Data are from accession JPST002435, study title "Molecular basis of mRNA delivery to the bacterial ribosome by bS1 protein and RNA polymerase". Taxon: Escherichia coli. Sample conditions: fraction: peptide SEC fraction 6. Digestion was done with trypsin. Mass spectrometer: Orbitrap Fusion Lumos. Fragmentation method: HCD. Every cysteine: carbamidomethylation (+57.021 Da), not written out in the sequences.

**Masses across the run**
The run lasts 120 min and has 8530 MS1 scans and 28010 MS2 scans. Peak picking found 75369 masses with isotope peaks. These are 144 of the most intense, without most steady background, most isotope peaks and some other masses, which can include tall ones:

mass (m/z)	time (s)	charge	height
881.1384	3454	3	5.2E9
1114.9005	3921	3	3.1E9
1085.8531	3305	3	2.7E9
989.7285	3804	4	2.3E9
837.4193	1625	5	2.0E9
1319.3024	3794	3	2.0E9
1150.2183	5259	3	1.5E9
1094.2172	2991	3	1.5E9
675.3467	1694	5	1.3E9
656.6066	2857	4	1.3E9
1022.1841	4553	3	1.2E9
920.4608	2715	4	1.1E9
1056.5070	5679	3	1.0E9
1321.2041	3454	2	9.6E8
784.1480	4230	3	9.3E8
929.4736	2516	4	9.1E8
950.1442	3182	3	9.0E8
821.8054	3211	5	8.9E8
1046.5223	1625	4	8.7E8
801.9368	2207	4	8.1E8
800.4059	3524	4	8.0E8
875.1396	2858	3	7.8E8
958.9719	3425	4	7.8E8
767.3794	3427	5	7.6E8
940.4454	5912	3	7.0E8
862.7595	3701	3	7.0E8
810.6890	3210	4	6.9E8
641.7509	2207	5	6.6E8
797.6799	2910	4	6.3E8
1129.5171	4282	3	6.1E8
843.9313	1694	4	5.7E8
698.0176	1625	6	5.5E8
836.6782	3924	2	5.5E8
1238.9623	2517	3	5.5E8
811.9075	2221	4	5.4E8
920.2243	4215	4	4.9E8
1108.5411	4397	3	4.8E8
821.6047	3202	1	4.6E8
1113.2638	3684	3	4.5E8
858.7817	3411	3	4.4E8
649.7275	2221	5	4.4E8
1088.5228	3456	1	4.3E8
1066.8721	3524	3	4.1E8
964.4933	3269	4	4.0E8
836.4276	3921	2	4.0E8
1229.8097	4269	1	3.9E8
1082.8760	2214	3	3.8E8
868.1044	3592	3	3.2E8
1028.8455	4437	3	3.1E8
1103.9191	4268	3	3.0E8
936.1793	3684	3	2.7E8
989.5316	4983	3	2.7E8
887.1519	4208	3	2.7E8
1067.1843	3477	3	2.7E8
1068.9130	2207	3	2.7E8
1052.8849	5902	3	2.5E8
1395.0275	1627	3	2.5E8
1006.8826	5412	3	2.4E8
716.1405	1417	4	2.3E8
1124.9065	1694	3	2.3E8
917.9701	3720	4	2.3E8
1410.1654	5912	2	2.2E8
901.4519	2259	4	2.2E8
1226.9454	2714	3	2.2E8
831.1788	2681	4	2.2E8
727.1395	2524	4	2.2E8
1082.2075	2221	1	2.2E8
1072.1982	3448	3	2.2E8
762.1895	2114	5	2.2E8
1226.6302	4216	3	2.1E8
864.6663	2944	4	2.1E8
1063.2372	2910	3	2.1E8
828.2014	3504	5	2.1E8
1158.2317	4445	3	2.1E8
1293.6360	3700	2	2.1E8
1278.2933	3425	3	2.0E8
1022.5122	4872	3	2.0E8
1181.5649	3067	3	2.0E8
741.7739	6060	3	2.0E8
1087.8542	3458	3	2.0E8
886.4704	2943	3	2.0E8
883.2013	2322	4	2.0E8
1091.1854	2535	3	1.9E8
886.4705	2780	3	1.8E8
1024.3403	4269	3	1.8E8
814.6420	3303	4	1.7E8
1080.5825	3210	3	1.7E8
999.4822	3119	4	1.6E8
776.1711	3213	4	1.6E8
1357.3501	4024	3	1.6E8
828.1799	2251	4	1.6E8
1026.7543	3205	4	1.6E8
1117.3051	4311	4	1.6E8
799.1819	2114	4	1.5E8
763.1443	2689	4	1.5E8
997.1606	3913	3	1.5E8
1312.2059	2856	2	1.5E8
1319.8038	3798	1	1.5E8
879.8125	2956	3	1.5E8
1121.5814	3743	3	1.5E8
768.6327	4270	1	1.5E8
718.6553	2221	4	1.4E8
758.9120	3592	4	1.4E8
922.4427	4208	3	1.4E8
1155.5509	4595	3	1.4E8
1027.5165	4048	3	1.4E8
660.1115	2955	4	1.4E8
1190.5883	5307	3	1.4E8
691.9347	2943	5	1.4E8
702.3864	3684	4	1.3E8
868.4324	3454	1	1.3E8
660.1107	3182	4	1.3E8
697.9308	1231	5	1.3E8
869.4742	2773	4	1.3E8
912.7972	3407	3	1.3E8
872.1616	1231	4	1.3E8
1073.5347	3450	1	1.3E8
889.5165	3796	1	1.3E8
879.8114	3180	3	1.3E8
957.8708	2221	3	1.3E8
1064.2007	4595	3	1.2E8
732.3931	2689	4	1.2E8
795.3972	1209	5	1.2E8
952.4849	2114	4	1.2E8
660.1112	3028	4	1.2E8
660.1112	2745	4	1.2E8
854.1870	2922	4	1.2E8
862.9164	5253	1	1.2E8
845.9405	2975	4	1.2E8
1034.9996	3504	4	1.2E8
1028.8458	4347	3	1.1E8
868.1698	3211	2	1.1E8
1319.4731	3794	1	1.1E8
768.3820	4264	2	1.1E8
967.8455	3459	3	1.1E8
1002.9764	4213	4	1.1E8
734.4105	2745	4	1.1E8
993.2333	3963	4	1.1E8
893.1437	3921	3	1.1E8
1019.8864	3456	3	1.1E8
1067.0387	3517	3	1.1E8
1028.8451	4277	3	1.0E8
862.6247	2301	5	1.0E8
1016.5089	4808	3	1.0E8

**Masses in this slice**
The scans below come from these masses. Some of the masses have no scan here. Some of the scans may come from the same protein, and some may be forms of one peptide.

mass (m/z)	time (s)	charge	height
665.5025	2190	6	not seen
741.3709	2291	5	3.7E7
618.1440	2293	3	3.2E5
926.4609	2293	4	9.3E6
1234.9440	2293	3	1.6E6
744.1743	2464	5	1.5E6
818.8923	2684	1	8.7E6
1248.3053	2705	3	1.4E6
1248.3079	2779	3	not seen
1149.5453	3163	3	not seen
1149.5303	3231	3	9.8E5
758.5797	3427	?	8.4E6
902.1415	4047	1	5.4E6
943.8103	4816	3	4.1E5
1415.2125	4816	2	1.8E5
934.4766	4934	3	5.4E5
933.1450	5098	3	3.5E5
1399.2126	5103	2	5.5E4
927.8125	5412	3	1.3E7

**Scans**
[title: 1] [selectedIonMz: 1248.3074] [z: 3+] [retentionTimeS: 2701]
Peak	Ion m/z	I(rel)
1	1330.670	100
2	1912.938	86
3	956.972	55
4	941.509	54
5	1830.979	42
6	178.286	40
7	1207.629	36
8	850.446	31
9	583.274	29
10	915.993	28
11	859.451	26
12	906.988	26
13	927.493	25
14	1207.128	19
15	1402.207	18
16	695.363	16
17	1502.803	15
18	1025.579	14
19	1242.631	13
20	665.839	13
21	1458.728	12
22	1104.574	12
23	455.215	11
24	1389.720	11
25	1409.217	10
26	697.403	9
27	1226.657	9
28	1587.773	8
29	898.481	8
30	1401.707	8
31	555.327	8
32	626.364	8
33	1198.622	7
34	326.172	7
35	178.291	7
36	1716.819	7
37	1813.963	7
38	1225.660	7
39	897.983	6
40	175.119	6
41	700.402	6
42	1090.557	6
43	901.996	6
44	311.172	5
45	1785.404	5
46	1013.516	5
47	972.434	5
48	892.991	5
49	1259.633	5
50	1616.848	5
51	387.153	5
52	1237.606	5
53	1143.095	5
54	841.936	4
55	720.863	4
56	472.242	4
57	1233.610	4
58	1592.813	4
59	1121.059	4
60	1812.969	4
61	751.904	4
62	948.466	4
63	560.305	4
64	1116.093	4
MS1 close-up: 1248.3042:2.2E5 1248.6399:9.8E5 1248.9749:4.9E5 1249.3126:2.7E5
Ions assigned: 175.12 = y1, 560.31 = y4, 941.51 = y8, 1104.57 = y9, 1233.61 = y10, 1330.67 = y11, 665.84 = y11++, 1458.73 = y12, 1587.77 = y13, 1716.82 = y14, 1912.94 = y16, 956.97 = y16++, 1013.52 = y17++, 1121.06 = y19++, 555.33 = b6, 626.36 = b7, 697.40 = b8, 1025.58 = b12, 1226.66 = b14, 1389.72 = b15, 695.36 = b15++, 1502.80 = b16, 751.90 = b16++, 1616.85 = b17, 859.45 = b18++, 1830.98 = b19, 915.99 = b19++, 1143.10 = b23++, 1207.13 = b24++, 1401.71 = b27++, 720.86 = y12-H2O++, 948.47 = y16-NH3++, 850.45 = b18-H2O++, 1812.97 = b19-H2O, 1813.96 = b19-NH3, 906.99 = b19-H2O++, 1198.62 = b24-NH3++, 1242.63 = precursor-NH3+++, 326.17 = PVE internal, 387.15 = EEQ internal, 455.22 = PVEE internal, 583.27 = PVEEQ internal, 1207.63 = b24++ M+1, 1402.21 = b27++ M+1
Proposed peptides:
* KGGVNVAAGTGISNYINTIPVEEQPEYPGNLE(me)LER, probability 45%
* KGGVNVAAGTGISNYINTIPVEEQPEYPGNLELE(me)R, probability 45%
Too few site-determining ions to place the modification firmly.
From: Pyruvate dehydrogenase E1 component (aceE, P0AFG9)

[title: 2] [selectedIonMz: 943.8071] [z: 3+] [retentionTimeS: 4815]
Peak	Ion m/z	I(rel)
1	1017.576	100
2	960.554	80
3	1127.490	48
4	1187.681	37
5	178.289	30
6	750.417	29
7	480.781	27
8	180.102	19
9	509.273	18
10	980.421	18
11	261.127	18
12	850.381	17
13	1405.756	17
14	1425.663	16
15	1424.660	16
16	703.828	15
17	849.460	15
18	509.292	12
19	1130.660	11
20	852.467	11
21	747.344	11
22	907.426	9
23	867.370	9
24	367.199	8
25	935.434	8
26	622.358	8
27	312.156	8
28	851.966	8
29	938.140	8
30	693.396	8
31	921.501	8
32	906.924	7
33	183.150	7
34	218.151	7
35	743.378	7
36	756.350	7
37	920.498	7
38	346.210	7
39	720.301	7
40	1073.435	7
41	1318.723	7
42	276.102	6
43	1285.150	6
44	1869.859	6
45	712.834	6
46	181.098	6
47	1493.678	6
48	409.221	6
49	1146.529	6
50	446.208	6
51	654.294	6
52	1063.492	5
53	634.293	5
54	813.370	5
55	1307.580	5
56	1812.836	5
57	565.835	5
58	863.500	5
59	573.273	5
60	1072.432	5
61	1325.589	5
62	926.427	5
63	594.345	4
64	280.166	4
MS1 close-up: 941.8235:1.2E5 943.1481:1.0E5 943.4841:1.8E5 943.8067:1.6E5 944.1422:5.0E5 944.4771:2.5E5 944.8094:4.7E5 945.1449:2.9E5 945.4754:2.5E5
Ions assigned: 218.15 = y2, 346.21 = y3, 509.27 = y4, 622.36 = y5, 693.40 = y6, 750.42 = y7, 863.50 = y8, 960.55 = y9, 480.78 = y9++, 1017.58 = y10, 509.29 = y10++, 1130.66 = y11, 565.84 = y11++, 1187.68 = y12, 594.35 = y12++, 1318.72 = y13, 1405.76 = y14, 851.97 = y17++, 1285.15 = y23++, 261.13 = b2, 634.29 = b5, 980.42 = b7, 1127.49 = b8, 1325.59 = b10, 1424.66 = b11, 1812.84 = b15, 1869.86 = b16, 367.20 = y7-NH3++, 1063.49 = b8-CH4SO, 1307.58 = b10-H2O, 1493.68 = b12-H2O, 938.14 = precursor-NH3+++, 276.10 = SMG internal, 573.27 = PTVSMG internal, 720.30 = PEFW(diox)Q internal, 867.37 = PEFW(diox)QF internal, 852.47 = y17++ M+1, 1425.66 = b11 M+1
Proposed peptides:
* LM(ox)PEFW(diox)QFPTVSMGLGPIGAIYQAK, probability 85%
From: Pyruvate dehydrogenase E1 component (aceE, P0AFG9)

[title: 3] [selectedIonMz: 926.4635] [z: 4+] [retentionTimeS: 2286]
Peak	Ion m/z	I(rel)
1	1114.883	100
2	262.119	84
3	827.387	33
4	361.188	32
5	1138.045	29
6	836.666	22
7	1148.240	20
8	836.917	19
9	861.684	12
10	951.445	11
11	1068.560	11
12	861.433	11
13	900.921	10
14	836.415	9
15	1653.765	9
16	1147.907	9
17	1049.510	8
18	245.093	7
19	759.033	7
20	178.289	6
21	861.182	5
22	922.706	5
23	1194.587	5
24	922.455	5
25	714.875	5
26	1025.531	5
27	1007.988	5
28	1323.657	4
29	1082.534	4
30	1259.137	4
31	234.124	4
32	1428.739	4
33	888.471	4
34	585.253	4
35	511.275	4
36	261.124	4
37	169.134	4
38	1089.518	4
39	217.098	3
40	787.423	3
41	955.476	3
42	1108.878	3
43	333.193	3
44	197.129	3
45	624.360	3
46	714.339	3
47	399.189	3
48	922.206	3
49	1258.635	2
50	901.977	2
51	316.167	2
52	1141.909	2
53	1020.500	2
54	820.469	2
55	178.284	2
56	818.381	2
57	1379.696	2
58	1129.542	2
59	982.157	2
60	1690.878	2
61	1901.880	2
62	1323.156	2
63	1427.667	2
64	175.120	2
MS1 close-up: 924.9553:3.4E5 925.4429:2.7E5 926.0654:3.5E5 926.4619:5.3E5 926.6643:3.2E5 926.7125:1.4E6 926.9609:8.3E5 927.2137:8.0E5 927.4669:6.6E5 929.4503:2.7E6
Ions assigned: 175.12 = y1, 511.28 = y4, 624.36 = y5, 787.42 = y6, 888.47 = y7, 1025.53 = y8, 1427.67 = y12, 714.34 = y12++, 1653.77 = y14, 827.39 = y14++, 900.92 = y15++, 1901.88 = y16, 951.45 = y16++, 1007.99 = y17++, 1089.52 = y18++, 1138.05 = y19++, 759.03 = y19+++, 1194.59 = y20++, 1258.64 = y21++, 1323.16 = y22++, 1379.70 = y23++, 982.16 = y25+++, 1020.50 = y26+++, 1049.51 = y27+++, 1082.53 = y28+++, 1114.88 = y29+++, 1147.91 = y30+++, 861.18 = y30++++, 262.12 = b2, 361.19 = b3, 1428.74 = b13, 714.88 = b13++, 818.38 = y14-H2O++, 1129.54 = y19-NH3++, 245.09 = b2-NH3, 836.42 = b15-NH3++, 234.12 = a2, 333.19 = a3, 922.21 = precursor-NH3++++, 169.13 = VP-CO internal, 197.13 = VP internal, 261.12 = PY internal, 399.19 = PVSD internal, 585.25 = PVSDAD internal, 836.92 = b15-NH3++ M+1, 861.43 = y30++++ M+1, 861.68 = y30++++ M+2, 922.46 = precursor-NH3++++ M+1, 922.71 = precursor-NH3++++ M+2, 1148.24 = y30+++ M+1, 1259.14 = y21++ M+1, 1323.66 = y22++ M+1
Proposed peptides:
* FNVPVSDADIEKLPYITFPEGSEEHTYLHAQR, probability 99%
From: Pyruvate dehydrogenase E1 component (aceE, P0AFG9)

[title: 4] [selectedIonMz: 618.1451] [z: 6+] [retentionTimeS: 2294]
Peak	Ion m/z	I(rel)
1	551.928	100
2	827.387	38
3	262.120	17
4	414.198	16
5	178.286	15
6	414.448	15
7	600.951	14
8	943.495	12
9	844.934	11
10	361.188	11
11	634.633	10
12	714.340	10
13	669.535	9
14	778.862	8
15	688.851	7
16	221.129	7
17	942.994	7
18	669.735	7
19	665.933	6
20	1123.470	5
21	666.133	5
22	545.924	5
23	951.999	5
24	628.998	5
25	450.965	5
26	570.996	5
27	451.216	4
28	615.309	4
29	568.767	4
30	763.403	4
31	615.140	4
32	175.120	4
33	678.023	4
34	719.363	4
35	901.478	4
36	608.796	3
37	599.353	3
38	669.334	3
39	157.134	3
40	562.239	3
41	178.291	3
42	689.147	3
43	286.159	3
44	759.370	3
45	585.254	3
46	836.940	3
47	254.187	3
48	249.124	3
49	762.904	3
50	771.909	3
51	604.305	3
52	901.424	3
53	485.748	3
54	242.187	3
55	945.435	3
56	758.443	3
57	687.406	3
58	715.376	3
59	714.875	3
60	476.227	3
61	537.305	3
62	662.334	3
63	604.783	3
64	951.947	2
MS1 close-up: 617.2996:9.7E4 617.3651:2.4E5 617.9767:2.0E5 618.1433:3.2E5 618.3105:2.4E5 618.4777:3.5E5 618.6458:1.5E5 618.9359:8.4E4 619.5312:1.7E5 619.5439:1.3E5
Ions assigned: 175.12 = y1, 714.34 = y12++, 778.86 = y13++, 827.39 = y14++, 551.93 = y14+++, 600.95 = y15+++, 634.63 = y16+++, 262.12 = b2, 361.19 = b3, 759.37 = b7, 945.44 = b9, 714.88 = b13++, 763.40 = b14++, 844.93 = b15++, 901.48 = b16++, 952.00 = b17++, 942.99 = b17-H2O++, 943.50 = b17-NH3++, 615.14 = precursor-NH3^6, 221.13 = TF-CO internal, 242.19 = KL internal, 249.12 = TF internal, 585.25 = PVSDAD internal, 615.31 = precursor-NH3^6 M+1, 715.38 = b13++ M+1
Proposed peptides:
* FNVPVSDADIEKLPYITFPEGSEEHTYLHAQR at M+1, probability 90%
From: Pyruvate dehydrogenase E1 component (aceE, P0AFG9)

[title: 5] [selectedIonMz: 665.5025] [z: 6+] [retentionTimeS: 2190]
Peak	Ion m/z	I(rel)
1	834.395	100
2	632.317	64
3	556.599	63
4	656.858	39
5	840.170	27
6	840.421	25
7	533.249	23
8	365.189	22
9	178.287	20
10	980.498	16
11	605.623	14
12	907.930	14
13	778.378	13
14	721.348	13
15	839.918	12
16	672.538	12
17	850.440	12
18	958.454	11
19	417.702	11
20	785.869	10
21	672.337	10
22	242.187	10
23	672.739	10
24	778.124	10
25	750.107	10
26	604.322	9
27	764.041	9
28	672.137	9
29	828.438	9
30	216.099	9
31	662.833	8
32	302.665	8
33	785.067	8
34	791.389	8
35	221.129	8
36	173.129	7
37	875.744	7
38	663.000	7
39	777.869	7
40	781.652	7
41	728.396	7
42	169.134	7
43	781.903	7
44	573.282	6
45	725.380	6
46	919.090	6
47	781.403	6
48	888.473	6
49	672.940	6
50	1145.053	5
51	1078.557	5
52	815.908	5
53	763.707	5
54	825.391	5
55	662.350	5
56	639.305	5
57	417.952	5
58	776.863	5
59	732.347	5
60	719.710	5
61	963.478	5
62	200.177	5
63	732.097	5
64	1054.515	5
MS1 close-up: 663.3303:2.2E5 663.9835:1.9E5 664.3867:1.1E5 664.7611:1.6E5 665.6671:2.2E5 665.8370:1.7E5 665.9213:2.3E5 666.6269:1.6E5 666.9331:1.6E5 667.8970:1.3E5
Ions assigned: 888.47 = y7, 721.35 = y12++, 785.87 = y13++, 834.40 = y14++, 556.60 = y14+++, 907.93 = y15++, 605.62 = y15+++, 958.45 = y16++, 639.31 = y16+++, 1145.05 = y19++, 763.71 = y19+++, 533.25 = b4, 632.32 = b5, 365.19 = b6++, 828.44 = b7, 850.44 = b15++, 980.50 = b17++, 725.38 = b19+++, 776.86 = y13-H2O++, 825.39 = y14-H2O++, 1078.56 = b19-H2O++, 604.32 = a5, 242.19 = KL internal, 764.04 = y19+++ M+1
Proposed peptides:
* DRFNVPVSDADIEKLPYITFPEGSE(me)EHTYLHAQR, probability 20%
* DRFNVPVSDADIEKLPYITFPEGSEE(me)HTYLHAQR, probability 20%
Too few site-determining ions to place the modification firmly.
From: Pyruvate dehydrogenase E1 component (aceE, P0AFG9), if the peptide is right

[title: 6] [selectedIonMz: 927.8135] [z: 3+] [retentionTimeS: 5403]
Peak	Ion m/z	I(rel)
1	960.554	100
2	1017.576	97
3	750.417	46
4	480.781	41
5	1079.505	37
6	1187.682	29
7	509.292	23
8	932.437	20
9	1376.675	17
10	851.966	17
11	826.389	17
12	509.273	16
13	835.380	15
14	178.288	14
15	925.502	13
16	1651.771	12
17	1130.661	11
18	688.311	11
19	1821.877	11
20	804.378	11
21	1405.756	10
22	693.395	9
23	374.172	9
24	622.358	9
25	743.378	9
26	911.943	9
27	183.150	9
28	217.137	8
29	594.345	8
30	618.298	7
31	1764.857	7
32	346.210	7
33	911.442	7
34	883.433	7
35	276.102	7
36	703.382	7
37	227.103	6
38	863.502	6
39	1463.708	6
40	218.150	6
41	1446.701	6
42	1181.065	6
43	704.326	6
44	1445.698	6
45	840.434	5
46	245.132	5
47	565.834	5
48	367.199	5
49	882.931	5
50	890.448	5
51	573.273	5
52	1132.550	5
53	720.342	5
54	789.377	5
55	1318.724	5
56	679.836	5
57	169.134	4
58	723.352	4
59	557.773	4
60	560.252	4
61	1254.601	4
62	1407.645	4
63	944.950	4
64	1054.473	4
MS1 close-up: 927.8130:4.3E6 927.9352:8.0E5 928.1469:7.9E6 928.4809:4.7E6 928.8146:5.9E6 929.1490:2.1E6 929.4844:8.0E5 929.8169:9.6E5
Against scan 2, the neutral mass is about 47.98 Da lighter. Recurring here: scan 2's y10++, y11, y11++, y12, y12++, y13, y14 and y17++. Moved by the same mass: scan 2's b7 to 932.44, b8 to 1079.51, b11 to 1376.68, b15 to 1764.86, b16 to 1821.88.
Ions assigned: 218.15 = y2, 346.21 = y3, 509.27 = y4, 622.36 = y5, 693.40 = y6, 750.42 = y7, 863.50 = y8, 960.55 = y9, 480.78 = y9++, 1017.58 = y10, 509.29 = y10++, 1130.66 = y11, 565.83 = y11++, 1187.68 = y12, 594.35 = y12++, 1318.72 = y13, 1405.76 = y14, 703.38 = y14++, 851.97 = y17++, 925.50 = y18++, 245.13 = b2, 618.30 = b5, 804.38 = b6, 932.44 = b7, 1079.51 = b8, 1376.68 = b11, 1463.71 = b12, 1651.77 = b14, 1764.86 = b15, 1821.88 = b16, 367.20 = y7-NH3++, 1445.70 = b12-H2O, 217.14 = a2, 227.10 = PE internal, 276.10 = SMG internal, 374.17 = PEF internal, 560.25 = PEFW internal, 573.27 = PTVSMG internal, 688.31 = PEFWQ internal, 835.38 = PEFWQF internal, 1446.70 = b12-H2O M+1
Proposed peptides:
* LMPEFWQFPTVSMGLGPIGAIYQAK, probability 99%
From: Pyruvate dehydrogenase E1 component (aceE, P0AFG9)

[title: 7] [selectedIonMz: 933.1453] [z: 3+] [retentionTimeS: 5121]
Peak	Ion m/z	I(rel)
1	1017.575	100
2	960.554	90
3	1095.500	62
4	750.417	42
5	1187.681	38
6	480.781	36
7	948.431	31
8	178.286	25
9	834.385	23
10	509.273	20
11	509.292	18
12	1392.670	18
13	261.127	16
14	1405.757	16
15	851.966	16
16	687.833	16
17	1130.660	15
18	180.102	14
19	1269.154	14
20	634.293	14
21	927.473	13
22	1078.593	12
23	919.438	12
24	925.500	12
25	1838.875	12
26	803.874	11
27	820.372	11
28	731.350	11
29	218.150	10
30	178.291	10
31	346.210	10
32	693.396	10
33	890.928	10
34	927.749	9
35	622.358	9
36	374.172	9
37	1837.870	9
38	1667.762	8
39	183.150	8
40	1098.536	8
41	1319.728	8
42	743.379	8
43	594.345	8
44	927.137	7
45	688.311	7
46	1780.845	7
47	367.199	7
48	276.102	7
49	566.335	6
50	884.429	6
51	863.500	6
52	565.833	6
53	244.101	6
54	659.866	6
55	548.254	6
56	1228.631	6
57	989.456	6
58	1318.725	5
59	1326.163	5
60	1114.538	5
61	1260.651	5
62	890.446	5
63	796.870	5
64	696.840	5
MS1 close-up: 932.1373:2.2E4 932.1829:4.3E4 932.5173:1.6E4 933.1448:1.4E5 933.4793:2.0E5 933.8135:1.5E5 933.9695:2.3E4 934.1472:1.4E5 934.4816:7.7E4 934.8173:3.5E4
Against scan 6, the neutral mass is about 16.00 Da heavier. Recurring here: that scan's y11, y11++, y12, y12++, y13, y14, y17++ and y18++. Shifted by that mass: that scan's b2 to 261.13, b5 to 634.29, b6 to 820.37, b7 to 948.43, b8 to 1095.50.
Ions assigned: 218.15 = y2, 346.21 = y3, 509.27 = y4, 622.36 = y5, 693.40 = y6, 750.42 = y7, 863.50 = y8, 960.55 = y9, 480.78 = y9++, 1017.58 = y10, 509.29 = y10++, 1130.66 = y11, 565.83 = y11++, 1187.68 = y12, 594.35 = y12++, 1318.73 = y13, 659.87 = y13++, 1405.76 = y14, 851.97 = y17++, 925.50 = y18++, 1269.15 = y23++, 261.13 = b2, 634.29 = b5, 820.37 = b6, 948.43 = b7, 1095.50 = b8, 1392.67 = b11, 1667.76 = b14, 1780.85 = b15, 1837.87 = b16, 367.20 = y7-NH3++, 884.43 = b7-CH4SO, 927.14 = precursor-H2O+++, 927.47 = precursor-NH3+++, 276.10 = SMG internal, 374.17 = PEF internal, 688.31 = PEFWQ internal, 566.34 = y11++ M+1, 1319.73 = y13 M+1, 1838.88 = b16 M+1
Proposed peptides:
* LM(ox)PEFWQFPTVSMGLGPIGAIYQAK, probability 99%
From: Pyruvate dehydrogenase E1 component (aceE, P0AFG9)

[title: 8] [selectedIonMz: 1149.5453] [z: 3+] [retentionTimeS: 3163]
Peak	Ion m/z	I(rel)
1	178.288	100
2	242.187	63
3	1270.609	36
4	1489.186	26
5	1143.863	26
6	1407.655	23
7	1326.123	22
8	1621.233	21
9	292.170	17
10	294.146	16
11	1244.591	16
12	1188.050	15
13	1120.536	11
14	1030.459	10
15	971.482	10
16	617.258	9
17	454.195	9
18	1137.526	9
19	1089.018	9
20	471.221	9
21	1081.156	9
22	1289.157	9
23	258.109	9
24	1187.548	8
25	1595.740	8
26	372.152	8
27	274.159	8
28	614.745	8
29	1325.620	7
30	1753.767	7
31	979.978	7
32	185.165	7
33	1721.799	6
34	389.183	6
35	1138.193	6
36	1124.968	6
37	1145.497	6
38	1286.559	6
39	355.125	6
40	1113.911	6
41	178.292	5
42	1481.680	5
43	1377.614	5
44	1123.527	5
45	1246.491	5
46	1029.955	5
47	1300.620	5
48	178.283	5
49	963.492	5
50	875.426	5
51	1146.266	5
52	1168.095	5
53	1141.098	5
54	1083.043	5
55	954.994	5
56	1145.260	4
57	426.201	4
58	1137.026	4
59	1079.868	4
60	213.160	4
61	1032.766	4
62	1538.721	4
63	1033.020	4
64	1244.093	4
Ions assigned: 971.48 = y9, 1270.61 = y12, 1538.72 = y14, 1029.96 = y18++, 1137.03 = y20++, 1187.55 = y21++, 1244.09 = y22++, 1325.62 = y23++, 258.11 = b2, 372.15 = b3, 471.22 = b4, 1137.53 = b18++, 355.13 = b3-NH3, 454.20 = b4-NH3, 617.26 = b5-NH3, 1143.86 = precursor-NH3+++, 426.20 = VYY internal, 1030.46 = y18++ M+1, 1188.05 = y21++ M+1, 1326.12 = y23++ M+1
Proposed peptides:
* QENVYYYITTLNENYHMPAMPE(me)GAEEGIR, probability 10%
* QENVYYYITTLNENYHMPAMPEGAE(me)EGIR, probability 10%
* QENVYYYITTLNENYHMPAMPEGAEE(me)GIR, probability 10%
Too few site-determining ions to place the modification firmly.
From: Pyruvate dehydrogenase E1 component (aceE, P0AFG9), if the peptide is right

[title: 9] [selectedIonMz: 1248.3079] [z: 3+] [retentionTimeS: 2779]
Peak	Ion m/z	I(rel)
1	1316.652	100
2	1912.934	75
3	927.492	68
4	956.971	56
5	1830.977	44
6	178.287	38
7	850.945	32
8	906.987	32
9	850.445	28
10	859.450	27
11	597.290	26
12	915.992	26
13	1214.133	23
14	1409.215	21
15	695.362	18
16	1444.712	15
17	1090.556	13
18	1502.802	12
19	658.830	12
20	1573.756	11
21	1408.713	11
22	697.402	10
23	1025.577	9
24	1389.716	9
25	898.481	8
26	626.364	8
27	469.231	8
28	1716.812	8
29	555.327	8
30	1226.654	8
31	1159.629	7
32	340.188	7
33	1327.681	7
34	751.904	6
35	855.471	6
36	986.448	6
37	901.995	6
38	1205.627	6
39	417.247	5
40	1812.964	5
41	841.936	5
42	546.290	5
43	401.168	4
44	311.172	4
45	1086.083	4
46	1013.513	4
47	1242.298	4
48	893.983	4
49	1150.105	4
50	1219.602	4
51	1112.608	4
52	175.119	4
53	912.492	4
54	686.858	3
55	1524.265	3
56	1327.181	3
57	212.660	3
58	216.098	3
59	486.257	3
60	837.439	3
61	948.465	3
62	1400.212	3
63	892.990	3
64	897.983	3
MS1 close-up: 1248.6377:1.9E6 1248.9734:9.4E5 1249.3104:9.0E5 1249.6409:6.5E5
Ions assigned: 175.12 = y1, 417.25 = y3, 546.29 = y4, 927.49 = y8, 1090.56 = y9, 1219.60 = y10, 1316.65 = y11, 658.83 = y11++, 1444.71 = y12, 1573.76 = y13, 1716.81 = y14, 1912.93 = y16, 956.97 = y16++, 1013.51 = y17++, 555.33 = b6, 626.36 = b7, 697.40 = b8, 855.47 = b10, 912.49 = b11, 1025.58 = b12, 1112.61 = b13, 1226.65 = b14, 1389.72 = b15, 695.36 = b15++, 1502.80 = b16, 751.90 = b16++, 859.45 = b18++, 1830.98 = b19, 915.99 = b19++, 1150.11 = b23++, 1214.13 = b24++, 1327.18 = b26++, 1408.71 = b27++, 948.47 = y16-NH3++, 850.45 = b18-H2O++, 1812.96 = b19-H2O, 906.99 = b19-H2O++, 1205.63 = b24-NH3++, 1400.21 = b27-NH3++, 1242.30 = precursor-H2O+++, 216.10 = NT internal, 340.19 = PVE(me) internal, 401.17 = E(me)EQ internal, 469.23 = PVE(me)E internal, 597.29 = PVE(me)EQ internal, 850.95 = b18-H2O++ M+1, 1327.68 = b26++ M+1, 1409.22 = b27++ M+1
Proposed peptides:
* KGGVNVAAGTGISNYINTIPVE(me)EQPEYPGNLELER, probability 85%
From: Pyruvate dehydrogenase E1 component (aceE, P0AFG9)

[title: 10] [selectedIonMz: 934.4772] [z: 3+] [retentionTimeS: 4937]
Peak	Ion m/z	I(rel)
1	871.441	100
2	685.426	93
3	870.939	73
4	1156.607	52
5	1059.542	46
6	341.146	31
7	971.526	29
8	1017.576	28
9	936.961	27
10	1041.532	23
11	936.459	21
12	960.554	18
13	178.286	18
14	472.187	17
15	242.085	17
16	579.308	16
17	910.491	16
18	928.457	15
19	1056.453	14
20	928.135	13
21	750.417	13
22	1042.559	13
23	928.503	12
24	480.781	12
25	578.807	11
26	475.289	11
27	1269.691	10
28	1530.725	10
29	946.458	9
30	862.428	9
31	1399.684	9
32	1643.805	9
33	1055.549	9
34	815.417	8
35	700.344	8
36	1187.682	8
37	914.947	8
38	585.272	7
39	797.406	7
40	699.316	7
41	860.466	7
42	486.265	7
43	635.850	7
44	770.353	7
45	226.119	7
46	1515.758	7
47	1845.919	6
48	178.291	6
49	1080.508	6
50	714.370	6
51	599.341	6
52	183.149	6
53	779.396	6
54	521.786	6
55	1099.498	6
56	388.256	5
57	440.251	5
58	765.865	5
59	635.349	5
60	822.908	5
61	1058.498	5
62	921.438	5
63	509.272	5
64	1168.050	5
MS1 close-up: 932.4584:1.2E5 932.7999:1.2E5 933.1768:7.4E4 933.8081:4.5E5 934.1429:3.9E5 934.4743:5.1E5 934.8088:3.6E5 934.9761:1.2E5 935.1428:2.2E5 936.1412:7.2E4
Ions assigned: 509.27 = y4, 750.42 = y7, 960.55 = y9, 480.78 = y9++, 1017.58 = y10, 1187.68 = y12, 815.42 = y22+++, 1099.50 = b8
Proposed peptides:
* LM(ox)PEFW(kyn)QFPTVSMGLGPIGAIYQAK, probability 25%
* LMPEFW(kyn)QFPTVSM(ox)GLGPIGAIYQAK, probability 10%
Too few site-determining ions to place the modification firmly.
From: Pyruvate dehydrogenase E1 component (aceE, P0AFG9), if the peptide is right

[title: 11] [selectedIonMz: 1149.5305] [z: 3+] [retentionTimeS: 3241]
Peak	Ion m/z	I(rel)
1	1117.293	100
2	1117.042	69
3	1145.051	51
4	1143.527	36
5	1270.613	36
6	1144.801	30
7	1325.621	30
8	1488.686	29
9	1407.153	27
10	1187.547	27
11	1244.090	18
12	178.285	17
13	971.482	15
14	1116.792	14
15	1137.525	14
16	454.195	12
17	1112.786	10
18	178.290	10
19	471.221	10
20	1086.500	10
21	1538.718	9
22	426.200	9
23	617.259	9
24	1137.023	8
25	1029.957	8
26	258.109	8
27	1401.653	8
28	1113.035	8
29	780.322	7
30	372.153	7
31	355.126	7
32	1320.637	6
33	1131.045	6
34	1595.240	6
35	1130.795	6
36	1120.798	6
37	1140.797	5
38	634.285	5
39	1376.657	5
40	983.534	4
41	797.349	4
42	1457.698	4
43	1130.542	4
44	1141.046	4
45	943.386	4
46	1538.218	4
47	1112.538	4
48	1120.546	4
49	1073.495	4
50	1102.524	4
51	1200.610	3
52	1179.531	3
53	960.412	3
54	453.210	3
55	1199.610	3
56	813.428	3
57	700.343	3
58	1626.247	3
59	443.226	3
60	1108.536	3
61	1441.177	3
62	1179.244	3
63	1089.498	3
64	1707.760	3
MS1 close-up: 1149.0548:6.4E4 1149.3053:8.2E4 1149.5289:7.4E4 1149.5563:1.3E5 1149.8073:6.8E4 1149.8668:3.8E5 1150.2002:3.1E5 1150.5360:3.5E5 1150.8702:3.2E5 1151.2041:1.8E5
Ions assigned: 971.48 = y9, 1102.52 = y10, 1270.61 = y12, 1401.65 = y13, 1538.72 = y14, 1029.96 = y18++, 1086.50 = y19++, 1137.02 = y20++, 1187.55 = y21++, 1244.09 = y22++, 1325.62 = y23++, 1407.15 = y24++, 1488.69 = y25++, 1538.22 = y26++, 1595.24 = y27++, 258.11 = b2, 372.15 = b3, 471.22 = b4, 634.29 = b5, 797.35 = b6, 960.41 = b7, 1073.50 = b8, 1137.53 = b18++, 355.13 = b3-NH3, 453.21 = b4-H2O, 454.20 = b4-NH3, 617.26 = b5-NH3, 780.32 = b6-NH3, 943.39 = b7-NH3, 443.23 = a4, 1143.53 = precursor-H2O+++
Proposed peptides:
* QENVYYYITTLNENYHMPAMPEGAEE(me)GIR, probability 30%
* QENVYYYITTLNENYHMPAMPE(me)GAEEGIR, probability 30%
* QENVYYYITTLNENYHMPAMPEGAE(me)EGIR, probability 30%
Too few site-determining ions to place the modification firmly.
From: Pyruvate dehydrogenase E1 component (aceE, P0AFG9)

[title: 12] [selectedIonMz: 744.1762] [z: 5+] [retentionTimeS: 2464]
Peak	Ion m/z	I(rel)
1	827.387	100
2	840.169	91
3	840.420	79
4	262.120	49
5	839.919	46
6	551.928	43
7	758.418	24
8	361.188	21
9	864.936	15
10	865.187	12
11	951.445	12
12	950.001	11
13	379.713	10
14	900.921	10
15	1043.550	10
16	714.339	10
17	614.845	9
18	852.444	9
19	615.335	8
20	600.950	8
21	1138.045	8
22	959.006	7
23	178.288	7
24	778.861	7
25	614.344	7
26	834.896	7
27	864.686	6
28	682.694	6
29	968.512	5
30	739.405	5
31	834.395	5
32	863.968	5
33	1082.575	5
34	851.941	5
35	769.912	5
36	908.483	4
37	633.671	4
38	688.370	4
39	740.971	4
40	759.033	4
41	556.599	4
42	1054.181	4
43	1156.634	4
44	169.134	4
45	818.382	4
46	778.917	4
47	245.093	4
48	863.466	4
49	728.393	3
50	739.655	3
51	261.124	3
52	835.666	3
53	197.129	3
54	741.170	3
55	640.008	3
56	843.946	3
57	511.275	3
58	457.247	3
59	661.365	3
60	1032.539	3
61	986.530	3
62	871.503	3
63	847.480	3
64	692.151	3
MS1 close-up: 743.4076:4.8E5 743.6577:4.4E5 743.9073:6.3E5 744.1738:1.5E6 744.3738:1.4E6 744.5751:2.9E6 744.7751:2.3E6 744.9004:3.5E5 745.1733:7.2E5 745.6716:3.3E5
Ions assigned: 511.28 = y4, 714.34 = y12++, 778.86 = y13++, 827.39 = y14++, 551.93 = y14+++, 900.92 = y15++, 600.95 = y15+++, 951.45 = y16++, 1138.05 = y19++, 759.03 = y19+++, 1054.18 = y27+++, 262.12 = b2, 361.19 = b3, 851.94 = b15++, 908.48 = b16++, 959.01 = b17++, 1032.54 = b18++, 818.38 = y14-H2O++, 245.09 = b2-NH3, 950.00 = b17-H2O++, 169.13 = VP-CO internal, 197.13 = VP internal, 261.12 = PY internal, 852.44 = b15++ M+1
Proposed peptides:
* FNVPVSDADIE(me)KLPYITFPEGSEEHTYLHAQR, probability 20%
* FNVPVSD(me)ADIEKLPYITFPEGSEEHTYLHAQR, probability 5%
* FNVPVSDAD(me)IEKLPYITFPEGSEEHTYLHAQR, probability 5%
Too few site-determining ions to place the modification firmly.
From: Pyruvate dehydrogenase E1 component (aceE, P0AFG9), if the peptide is right

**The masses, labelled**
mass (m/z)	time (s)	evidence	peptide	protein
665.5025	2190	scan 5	DRFNVPVSDADIEKLPYITFPEGSE(me)EHTYLHAQR (only a guess)	aceE, if the peptide is right
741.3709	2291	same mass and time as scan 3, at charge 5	FNVPVSDADIEKLPYITFPEGSEEHTYLHAQR	aceE
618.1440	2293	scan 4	FNVPVSDADIEKLPYITFPEGSEEHTYLHAQR at M+1	aceE
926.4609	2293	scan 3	FNVPVSDADIEKLPYITFPEGSEEHTYLHAQR	aceE
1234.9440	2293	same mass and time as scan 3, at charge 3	FNVPVSDADIEKLPYITFPEGSEEHTYLHAQR	aceE
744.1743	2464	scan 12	FNVPVSDADIE(me)KLPYITFPEGSEEHTYLHAQR (only a guess)	aceE, if the peptide is right
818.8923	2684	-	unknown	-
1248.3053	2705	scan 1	KGGVNVAAGTGISNYINTIPVEEQPEYPGNLE(me)LER (site uncertain)	aceE
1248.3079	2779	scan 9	KGGVNVAAGTGISNYINTIPVE(me)EQPEYPGNLELER	aceE
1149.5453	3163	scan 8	QENVYYYITTLNENYHMPAMPE(me)GAEEGIR (only a guess)	aceE, if the peptide is right
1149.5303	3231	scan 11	QENVYYYITTLNENYHMPAMPEGAEE(me)GIR (site uncertain)	aceE
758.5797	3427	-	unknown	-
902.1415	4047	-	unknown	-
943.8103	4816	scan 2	LM(ox)PEFW(diox)QFPTVSMGLGPIGAIYQAK	aceE
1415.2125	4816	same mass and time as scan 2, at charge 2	LM(ox)PEFW(diox)QFPTVSMGLGPIGAIYQAK	aceE
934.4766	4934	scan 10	LM(ox)PEFW(kyn)QFPTVSMGLGPIGAIYQAK (only a guess)	aceE, if the peptide is right
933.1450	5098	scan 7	LM(ox)PEFWQFPTVSMGLGPIGAIYQAK	aceE
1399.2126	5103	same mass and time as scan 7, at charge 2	LM(ox)PEFWQFPTVSMGLGPIGAIYQAK	aceE
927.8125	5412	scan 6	LMPEFWQFPTVSMGLGPIGAIYQAK	aceE

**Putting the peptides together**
- Scans 1, 2, 3, 4, 6, 7, 9 and 11: 4 peptides of Pyruvate dehydrogenase E1 component (aceE, P0AFG9). These scans cover residues 46-80, 183-207, 425-456 and 683-711 of its 887 residues. Scans 5, 8, 10 and 12 may belong here too.